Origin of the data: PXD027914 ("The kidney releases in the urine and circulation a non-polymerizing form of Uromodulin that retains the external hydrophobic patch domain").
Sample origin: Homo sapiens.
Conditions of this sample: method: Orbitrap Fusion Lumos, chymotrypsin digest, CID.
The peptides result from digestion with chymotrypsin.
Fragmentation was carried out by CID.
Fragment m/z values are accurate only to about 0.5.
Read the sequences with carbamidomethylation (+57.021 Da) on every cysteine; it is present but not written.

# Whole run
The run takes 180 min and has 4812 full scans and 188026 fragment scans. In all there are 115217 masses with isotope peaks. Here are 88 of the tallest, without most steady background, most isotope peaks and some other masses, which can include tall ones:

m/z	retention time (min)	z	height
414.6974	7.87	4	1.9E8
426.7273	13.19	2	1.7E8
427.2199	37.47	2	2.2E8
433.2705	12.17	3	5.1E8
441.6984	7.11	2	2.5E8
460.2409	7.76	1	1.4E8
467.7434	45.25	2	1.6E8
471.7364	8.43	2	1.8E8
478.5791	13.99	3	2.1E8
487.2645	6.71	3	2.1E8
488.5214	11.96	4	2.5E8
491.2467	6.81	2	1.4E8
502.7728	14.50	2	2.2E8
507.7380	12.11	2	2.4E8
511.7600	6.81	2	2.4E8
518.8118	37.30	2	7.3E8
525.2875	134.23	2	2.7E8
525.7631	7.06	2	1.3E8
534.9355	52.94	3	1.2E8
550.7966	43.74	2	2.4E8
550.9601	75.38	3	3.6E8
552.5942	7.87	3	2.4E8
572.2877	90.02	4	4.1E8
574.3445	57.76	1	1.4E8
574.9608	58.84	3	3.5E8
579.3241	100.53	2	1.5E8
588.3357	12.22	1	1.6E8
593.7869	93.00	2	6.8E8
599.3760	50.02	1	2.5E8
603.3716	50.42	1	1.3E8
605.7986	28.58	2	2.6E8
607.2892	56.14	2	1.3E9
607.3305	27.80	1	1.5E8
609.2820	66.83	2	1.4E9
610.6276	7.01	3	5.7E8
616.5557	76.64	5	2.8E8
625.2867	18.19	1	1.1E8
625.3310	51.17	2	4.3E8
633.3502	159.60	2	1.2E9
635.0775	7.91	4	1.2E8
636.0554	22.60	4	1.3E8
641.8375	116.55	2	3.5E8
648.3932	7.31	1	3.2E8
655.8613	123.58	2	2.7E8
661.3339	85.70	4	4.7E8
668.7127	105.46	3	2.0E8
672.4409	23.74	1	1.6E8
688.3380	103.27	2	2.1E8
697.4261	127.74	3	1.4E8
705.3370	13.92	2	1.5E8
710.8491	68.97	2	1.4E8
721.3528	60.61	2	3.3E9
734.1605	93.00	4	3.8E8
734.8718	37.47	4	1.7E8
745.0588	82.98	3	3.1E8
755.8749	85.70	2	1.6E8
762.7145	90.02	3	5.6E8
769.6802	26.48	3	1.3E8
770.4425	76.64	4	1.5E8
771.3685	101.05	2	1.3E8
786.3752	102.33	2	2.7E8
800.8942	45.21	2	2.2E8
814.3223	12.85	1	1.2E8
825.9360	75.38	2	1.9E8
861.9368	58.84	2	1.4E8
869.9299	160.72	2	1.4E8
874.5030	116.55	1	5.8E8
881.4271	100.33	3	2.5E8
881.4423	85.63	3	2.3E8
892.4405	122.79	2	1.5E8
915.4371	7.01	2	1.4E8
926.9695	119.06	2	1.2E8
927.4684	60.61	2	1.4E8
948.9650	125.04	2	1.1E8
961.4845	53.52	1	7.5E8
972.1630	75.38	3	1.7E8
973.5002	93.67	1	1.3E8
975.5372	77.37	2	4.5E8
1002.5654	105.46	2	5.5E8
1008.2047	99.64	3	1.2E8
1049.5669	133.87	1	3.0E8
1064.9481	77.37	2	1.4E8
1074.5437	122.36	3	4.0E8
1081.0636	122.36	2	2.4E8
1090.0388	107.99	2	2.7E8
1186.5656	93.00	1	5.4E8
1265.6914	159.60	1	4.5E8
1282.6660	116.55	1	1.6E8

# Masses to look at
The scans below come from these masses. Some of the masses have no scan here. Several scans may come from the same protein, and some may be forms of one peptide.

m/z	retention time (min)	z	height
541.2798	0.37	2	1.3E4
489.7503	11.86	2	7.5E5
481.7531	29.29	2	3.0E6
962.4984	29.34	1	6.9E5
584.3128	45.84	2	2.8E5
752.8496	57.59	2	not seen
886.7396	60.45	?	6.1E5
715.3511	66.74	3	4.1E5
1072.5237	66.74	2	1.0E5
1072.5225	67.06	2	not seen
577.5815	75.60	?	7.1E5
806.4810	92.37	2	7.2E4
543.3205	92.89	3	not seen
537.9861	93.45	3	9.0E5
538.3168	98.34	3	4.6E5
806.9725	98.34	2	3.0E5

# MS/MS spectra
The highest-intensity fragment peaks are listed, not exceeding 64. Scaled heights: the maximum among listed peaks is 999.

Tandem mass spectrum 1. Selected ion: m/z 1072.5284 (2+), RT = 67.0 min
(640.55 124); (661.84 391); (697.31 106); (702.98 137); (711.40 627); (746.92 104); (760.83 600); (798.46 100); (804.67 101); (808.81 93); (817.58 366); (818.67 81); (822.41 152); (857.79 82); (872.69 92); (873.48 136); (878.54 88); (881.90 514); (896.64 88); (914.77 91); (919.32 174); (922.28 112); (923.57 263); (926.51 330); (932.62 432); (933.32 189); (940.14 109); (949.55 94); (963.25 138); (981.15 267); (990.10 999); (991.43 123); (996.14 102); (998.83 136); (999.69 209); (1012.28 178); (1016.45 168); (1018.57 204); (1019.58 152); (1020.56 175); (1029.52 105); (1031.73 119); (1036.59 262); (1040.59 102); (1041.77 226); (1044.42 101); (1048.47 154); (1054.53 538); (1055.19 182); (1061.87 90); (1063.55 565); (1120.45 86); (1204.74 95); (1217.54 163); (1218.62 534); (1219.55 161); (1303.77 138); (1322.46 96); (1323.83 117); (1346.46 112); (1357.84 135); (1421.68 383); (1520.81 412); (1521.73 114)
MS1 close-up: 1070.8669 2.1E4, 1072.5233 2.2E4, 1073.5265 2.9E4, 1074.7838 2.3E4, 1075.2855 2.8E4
Peak identities: 822.41 [y7] | 1218.62 [y11] | 711.40 [b7] | 798.46 [b8 +S] | 926.51 [b9 +Q] | 661.84 [b13^2+] | 1421.68 [b14 +V] | 1520.81 [b15 +V] | 760.83 [b15^2+] | 817.58 [b16^2+ +I] | 881.90 [b17^2+ +E] | 932.62 [b18^2+ +T] | 990.10 [b19^2+ +D] | 1219.55 [y11 isotope] | 1521.73 [b15 isotope]
Hits: {"ANGQIRASQHGSDVVIETDF": "very high, 99%"}
From: IgGFc-binding protein (FCGBP, Q9Y6R7)

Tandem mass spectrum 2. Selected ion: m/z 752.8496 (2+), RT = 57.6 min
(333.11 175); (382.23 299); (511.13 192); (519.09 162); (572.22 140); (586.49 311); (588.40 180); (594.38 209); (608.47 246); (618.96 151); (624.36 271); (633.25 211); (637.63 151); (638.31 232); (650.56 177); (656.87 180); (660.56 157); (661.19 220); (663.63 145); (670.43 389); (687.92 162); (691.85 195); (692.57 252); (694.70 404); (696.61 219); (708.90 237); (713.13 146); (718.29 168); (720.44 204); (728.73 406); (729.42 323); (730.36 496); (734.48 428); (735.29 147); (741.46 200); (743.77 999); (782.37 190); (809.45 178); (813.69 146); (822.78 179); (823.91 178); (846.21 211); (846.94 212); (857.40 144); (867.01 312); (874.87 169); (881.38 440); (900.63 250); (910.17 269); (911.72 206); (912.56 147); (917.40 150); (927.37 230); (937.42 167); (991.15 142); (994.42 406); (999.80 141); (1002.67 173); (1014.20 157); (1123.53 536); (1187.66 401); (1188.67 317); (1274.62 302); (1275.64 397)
Compared with scan 1, the neutral mass is about 639.36 Da lighter. Shifted by that mass, divided by the ion's charge: that scan's b14 to 782.37 (b8 here), b15 to 881.38 (b9 here), b19^2+ to 670.43 (b13^2+ here).
Peak identities: 382.23 [y3 +TDF] | 511.13 [y4 +E] | 624.36 [y5 +I] | 937.42 [y8 +DVV] | 782.37 [b8] | 881.38 [b9 +V] | 994.42 [b10 +I] | 1123.53 [b11 +E] | 670.43 [b13^2+ +TD] | 743.77 [p-18^2+]
Hits: {"ASQHGSDVVIETDF": "very high, 99%"}
From: IgGFc-binding protein (FCGBP, Q9Y6R7)

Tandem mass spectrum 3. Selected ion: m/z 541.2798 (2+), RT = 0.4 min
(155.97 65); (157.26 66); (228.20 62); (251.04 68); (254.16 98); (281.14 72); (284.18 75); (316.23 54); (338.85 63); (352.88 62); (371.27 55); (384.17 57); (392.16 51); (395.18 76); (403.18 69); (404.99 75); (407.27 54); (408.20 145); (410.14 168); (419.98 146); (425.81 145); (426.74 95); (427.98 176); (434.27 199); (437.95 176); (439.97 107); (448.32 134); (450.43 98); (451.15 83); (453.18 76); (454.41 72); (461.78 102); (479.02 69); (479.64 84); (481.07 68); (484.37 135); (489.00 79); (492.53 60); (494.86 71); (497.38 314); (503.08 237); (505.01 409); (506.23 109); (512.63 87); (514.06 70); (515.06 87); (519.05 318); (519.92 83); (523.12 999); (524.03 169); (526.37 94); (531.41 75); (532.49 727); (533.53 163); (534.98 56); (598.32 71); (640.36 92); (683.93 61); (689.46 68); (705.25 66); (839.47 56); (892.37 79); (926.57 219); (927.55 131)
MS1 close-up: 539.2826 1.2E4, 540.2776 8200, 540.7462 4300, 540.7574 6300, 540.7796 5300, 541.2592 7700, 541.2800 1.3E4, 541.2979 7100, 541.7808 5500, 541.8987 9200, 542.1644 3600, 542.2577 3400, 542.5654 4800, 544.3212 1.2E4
Peak identities: 155.97 [y1 +H] | 284.18 [y2 +Q] | 598.32 [y5 +RAS] | 839.47 [y7 +QI] | 484.37 [b5] | 640.36 [b6 +R] | 926.57 [b9 +ASQ] | 532.49 [p-18^2+] | 927.55 [b9 isotope]
Hits: {"ANGQIRASQH": "very high, 99%"}
From: IgGFc-binding protein (FCGBP, Q9Y6R7)

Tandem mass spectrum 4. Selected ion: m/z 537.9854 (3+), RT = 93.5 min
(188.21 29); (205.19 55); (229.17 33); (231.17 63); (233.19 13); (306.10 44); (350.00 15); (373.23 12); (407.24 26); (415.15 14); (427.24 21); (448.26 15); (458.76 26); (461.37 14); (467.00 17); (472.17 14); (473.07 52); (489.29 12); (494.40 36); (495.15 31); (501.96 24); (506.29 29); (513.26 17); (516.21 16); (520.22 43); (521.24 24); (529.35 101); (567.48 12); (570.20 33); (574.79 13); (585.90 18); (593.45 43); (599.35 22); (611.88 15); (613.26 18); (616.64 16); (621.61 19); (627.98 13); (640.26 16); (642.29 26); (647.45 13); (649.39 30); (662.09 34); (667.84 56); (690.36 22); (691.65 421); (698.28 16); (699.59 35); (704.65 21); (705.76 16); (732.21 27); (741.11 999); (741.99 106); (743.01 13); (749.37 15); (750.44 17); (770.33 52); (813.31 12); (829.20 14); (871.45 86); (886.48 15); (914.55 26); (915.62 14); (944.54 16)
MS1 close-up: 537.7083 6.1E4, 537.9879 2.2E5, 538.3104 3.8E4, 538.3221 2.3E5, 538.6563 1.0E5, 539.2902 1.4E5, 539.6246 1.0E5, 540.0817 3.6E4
Peak identities: 231.17 [y2 +VL] | 427.24 [y4 +PV] | 914.55 [y8] | 599.35 [b6] | 407.24 [b8^2+ +VD] | 691.65 [b13^2+] | 741.11 [b14^2+ +V] | 915.62 [y8 isotope]
Hits: {"KVTVNGVDMKLPVVL": "high, 90%"}
From: IgGFc-binding protein (FCGBP, Q9Y6R7)

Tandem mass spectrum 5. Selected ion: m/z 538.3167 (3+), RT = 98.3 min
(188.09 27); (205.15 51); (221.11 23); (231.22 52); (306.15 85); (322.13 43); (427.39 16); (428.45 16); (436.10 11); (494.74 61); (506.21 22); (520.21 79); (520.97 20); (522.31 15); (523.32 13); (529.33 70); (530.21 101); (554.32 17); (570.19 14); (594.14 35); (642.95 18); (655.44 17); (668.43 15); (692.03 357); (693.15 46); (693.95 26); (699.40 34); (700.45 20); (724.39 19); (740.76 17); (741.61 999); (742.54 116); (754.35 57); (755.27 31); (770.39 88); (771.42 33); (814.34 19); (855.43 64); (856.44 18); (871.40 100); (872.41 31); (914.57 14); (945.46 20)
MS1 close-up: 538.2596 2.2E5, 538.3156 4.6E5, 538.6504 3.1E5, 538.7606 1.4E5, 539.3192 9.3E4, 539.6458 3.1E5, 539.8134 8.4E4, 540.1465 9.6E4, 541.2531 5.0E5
Relative to scan 4, this peptide measures about 0.99 Da heavier. Recurring here: that scan's b13^2+, y2 and y8.
Peak identities: 231.22 [y2 +VL] | 914.57 [y8] | 699.40 [b7] | 945.46 [b9 +DM] | 594.14 [b11^2+ +KL] | 692.03 [b13^2+ +PV] | 741.61 [b14^2+ +V] | 700.45 [b7 isotope]
Hits: {"KVTVN(deam)GVDMKLPVVL": "high, 95%"}
From: IgGFc-binding protein (FCGBP, Q9Y6R7)

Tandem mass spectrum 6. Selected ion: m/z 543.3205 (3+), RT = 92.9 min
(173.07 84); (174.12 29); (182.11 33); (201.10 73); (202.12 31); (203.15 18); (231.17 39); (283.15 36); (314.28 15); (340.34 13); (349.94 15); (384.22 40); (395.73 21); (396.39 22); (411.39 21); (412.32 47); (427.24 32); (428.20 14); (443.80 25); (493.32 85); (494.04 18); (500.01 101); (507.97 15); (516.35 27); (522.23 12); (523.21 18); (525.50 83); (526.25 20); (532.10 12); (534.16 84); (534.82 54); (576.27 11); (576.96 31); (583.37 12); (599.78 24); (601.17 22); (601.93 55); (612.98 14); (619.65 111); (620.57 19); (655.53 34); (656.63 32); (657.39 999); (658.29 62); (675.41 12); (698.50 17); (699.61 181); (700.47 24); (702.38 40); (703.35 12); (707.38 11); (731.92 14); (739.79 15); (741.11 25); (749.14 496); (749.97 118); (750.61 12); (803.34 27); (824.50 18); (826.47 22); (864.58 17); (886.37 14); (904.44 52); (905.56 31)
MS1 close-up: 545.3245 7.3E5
Relative to scan 4, this peptide measures about 16.01 Da heavier. The peaks in common include that scan's y2 and y4. Moved by the same mass, divided by the ion's charge: that scan's b13^2+ to 699.61, b14^2+ to 749.14.
Peak identities: 231.17 [y2 +VL] | 427.24 [y4 +PV] | 699.61 [b13^2+] | 749.14 [b14^2+ +V] | 500.01 [b14^3+] | 525.50 [b5-17]
Hits: {"KVTVNGVDM(ox)KLPVVL": "very high, 99%"}
From: IgGFc-binding protein (FCGBP, Q9Y6R7)

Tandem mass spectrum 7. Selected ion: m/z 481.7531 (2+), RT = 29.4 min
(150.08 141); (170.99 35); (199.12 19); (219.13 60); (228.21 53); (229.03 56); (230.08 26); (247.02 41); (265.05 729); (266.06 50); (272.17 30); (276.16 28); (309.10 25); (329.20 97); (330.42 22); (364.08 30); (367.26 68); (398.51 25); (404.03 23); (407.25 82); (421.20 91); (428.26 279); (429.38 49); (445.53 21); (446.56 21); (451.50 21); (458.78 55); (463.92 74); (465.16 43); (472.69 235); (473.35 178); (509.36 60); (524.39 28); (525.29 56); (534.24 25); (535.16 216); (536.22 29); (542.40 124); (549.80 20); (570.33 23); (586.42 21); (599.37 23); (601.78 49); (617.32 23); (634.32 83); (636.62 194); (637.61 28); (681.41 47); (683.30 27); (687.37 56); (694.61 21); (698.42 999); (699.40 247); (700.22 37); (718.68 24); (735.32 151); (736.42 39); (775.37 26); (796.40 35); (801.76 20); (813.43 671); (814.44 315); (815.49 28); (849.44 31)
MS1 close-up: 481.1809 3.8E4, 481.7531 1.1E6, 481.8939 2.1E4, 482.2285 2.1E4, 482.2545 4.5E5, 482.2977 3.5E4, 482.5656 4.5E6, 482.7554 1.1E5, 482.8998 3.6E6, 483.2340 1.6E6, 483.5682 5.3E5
Relative to scan 4, this peptide measures about 649.44 Da lighter. Shared peaks include scan 4's b6 and b8^2+. Moved by the same mass: scan 4's y8 to 265.05 (y2 here).
Peak identities: 150.08 [y1 +M] | 265.05 [y2 +D] | 364.08 [y3 +V] | 421.20 [y4 +G] | 535.16 [y5 +N] | 634.32 [y6 +V] | 735.32 [y7 +T] | 228.21 [b2 +KV] | 329.20 [b3 +T] | 428.26 [b4 +V] | 542.40 [b5 +N] | 599.37 [b6 +G] | 698.42 [b7 +V] | 813.43 [b8 +D] | 407.25 [b8^2+] | 247.02 [y2-18] | 617.32 [y6-17] | 524.39 [b5-18] | 525.29 [b5-17] | 681.41 [b7-17] | 796.40 [b8-17] | 472.69 [p-18^2+] | 429.38 [b4 isotope] | 536.22 [y5 isotope] | 699.40 [b7 isotope] | 736.42 [y7 isotope] | 814.44 [b8 isotope]
Hits: {"KVTVNGVDM": "very high, 99%"}
From: IgGFc-binding protein (FCGBP, Q9Y6R7)

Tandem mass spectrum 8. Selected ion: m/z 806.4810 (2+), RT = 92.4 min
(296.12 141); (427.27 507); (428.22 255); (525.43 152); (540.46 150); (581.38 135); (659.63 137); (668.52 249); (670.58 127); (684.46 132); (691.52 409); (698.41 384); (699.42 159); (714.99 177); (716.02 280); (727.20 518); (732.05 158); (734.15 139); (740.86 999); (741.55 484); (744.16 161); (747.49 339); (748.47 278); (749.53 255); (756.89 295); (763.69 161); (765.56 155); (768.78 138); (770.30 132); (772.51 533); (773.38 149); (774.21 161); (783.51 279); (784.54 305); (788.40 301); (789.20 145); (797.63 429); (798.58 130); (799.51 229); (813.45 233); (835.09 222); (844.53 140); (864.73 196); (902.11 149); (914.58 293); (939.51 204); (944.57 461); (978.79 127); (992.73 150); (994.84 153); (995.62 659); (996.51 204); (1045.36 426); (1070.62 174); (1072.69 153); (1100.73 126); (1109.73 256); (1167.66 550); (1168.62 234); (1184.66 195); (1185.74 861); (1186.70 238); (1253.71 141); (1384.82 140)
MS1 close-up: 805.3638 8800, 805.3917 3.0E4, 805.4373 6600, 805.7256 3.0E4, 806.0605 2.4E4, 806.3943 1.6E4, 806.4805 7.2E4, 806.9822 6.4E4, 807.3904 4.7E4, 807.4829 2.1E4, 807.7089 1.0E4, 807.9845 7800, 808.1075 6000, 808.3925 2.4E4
Same neutral mass as scan 4, at another charge. The peaks in common include scan 4's b13^2+, y4 and y8.
Peak identities: 427.27 [y4] | 540.46 [y5 +L] | 668.52 [y6 +K] | 799.51 [y7 +M] | 914.58 [y8 +D] | 1070.62 [y10 +GV] | 1184.66 [y11 +N] | 1384.82 [y13 +TV] | 698.41 [b7] | 813.45 [b8 +D] | 944.57 [b9 +M] | 1072.69 [b10 +K] | 1185.74 [b11 +L] | 691.52 [b13^2+ +PV] | 525.43 [b5-17] | 581.38 [b6-18] | 1167.66 [b11-18 or y11-17] | 797.63 [p-18^2+] | 699.42 [b7 isotope] | 1186.70 [b11 isotope]
Hits: {"KVTVNGVDMKLPVVL": "very high, 99%"}
From: IgGFc-binding protein (FCGBP, Q9Y6R7)

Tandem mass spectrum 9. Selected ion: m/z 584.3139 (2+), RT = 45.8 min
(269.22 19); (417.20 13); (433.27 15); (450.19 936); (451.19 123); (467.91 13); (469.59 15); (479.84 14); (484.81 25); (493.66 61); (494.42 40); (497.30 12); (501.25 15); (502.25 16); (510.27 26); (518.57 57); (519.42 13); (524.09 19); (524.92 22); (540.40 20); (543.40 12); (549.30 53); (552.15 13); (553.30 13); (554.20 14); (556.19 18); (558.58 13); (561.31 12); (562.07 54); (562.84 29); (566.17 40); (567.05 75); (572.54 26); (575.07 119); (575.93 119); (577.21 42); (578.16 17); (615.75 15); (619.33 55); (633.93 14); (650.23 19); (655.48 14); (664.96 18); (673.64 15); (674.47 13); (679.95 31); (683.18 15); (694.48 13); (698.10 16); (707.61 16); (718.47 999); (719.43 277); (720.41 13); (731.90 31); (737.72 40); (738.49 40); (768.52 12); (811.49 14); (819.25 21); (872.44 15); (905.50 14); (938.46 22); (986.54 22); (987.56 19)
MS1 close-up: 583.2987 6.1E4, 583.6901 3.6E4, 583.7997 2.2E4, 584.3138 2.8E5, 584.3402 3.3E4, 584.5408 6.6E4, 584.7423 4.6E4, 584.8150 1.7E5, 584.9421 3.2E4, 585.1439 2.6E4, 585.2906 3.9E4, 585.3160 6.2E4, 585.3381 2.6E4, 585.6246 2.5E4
Peak identities: 450.19 [y4] | 549.30 [y5 +V] | 619.33 [b5] | 718.47 [b6 +V] | 575.07 [p-18^2+] | 451.19 [y4 isotope] | 719.43 [b6 isotope]
Hits: {"YVRVTVPGNY": "very high, 99%"}
From: IgGFc-binding protein (FCGBP, Q9Y6R7)

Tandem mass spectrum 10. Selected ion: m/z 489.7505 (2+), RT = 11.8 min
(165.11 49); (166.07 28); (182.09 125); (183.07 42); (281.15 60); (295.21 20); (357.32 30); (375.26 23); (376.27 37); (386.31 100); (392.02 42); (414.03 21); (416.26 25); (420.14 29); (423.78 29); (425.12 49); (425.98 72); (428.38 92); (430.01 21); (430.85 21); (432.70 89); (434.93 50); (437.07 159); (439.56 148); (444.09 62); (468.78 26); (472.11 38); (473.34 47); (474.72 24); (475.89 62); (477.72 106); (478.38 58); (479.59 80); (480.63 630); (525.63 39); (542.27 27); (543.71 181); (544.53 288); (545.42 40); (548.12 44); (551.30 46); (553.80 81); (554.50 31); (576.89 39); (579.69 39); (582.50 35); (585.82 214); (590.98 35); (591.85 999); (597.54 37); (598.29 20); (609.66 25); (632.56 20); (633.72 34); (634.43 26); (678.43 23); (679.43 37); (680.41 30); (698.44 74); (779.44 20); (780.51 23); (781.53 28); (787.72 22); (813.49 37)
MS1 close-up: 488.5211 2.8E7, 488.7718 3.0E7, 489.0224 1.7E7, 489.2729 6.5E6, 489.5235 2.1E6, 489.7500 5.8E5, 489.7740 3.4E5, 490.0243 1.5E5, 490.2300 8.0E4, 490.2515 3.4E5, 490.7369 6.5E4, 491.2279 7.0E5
Against scan 7, this peptide measures about 15.99 Da heavier. Recurring here: scan 7's b4, b7 and b8. Shifted by that mass: scan 7's y1 to 166.07, y2 to 281.15, y4 to 437.07, y5 to 551.30.
Peak identities: 166.07 [y1 +M(ox)] | 281.15 [y2 +D] | 437.07 [y4 +GV] | 551.30 [y5 +N] | 428.38 [b4] | 698.44 [b7 +NGV] | 813.49 [b8 +D] | 480.63 [p-18^2+]
Hits: {"KVTVNGVDM(ox)": "very high, 99%"}
From: IgGFc-binding protein (FCGBP, Q9Y6R7)

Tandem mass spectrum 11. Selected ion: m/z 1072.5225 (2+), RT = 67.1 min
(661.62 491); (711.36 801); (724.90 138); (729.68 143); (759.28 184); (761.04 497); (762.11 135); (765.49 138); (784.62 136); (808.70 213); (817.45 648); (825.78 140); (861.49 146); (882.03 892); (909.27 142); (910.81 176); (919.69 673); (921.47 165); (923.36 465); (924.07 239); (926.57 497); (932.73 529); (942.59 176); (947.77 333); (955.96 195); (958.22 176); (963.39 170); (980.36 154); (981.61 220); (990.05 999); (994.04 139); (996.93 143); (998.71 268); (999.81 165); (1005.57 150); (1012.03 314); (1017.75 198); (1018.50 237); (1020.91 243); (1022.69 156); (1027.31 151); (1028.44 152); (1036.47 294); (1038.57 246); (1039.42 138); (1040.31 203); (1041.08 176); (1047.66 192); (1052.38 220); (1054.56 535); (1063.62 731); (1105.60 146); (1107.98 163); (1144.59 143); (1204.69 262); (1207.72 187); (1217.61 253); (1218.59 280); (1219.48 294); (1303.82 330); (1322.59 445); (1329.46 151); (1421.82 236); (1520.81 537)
The same precursor as scan 1 and at about the same time. Shared peaks include that scan's b14, b15, b15^2+, b16^2+, b17^2+, b18^2+, b19^2+ and y11.
Peak identities: 1218.59 [y11] | 711.36 [b7] | 926.57 [b9 +SQ] | 1207.72 [b12 +HGS] | 1322.59 [b13 +D] | 1421.82 [b14 +V] | 1520.81 [b15 +V] | 761.04 [b15^2+] | 817.45 [b16^2+ +I] | 882.03 [b17^2+ +E] | 932.73 [b18^2+ +T] | 990.05 [b19^2+ +D]
Hits: {"ANGQIRASQHGSDVVIETDF": "very high, 99%"}
From: IgGFc-binding protein (FCGBP, Q9Y6R7)

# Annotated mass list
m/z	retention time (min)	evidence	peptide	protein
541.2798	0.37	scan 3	ANGQIRASQH	FCGBP
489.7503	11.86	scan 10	KVTVNGVDM(ox)	FCGBP
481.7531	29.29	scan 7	KVTVNGVDM	FCGBP
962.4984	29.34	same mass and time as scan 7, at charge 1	KVTVNGVDM	FCGBP
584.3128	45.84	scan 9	YVRVTVPGNY	FCGBP
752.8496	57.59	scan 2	ASQHGSDVVIETDF	FCGBP
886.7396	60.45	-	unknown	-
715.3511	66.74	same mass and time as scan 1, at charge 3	ANGQIRASQHGSDVVIETDF	FCGBP
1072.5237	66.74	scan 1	ANGQIRASQHGSDVVIETDF	FCGBP
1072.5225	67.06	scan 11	ANGQIRASQHGSDVVIETDF	FCGBP
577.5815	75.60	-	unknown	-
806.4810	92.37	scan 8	KVTVNGVDMKLPVVL	FCGBP
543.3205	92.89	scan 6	KVTVNGVDM(ox)KLPVVL	FCGBP
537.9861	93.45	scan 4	KVTVNGVDMKLPVVL	FCGBP
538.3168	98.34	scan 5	KVTVN(deam)GVDMKLPVVL	FCGBP
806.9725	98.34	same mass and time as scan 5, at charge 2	KVTVN(deam)GVDMKLPVVL	FCGBP

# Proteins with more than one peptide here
- Scans 1, 2, 3, 4, 5, 6, 7, 8, 9, 10 and 11: 6 peptides of IgGFc-binding protein (FCGBP, Q9Y6R7). These scans cover residues 1328-1362 and 1373-1382 of its 5405 residues.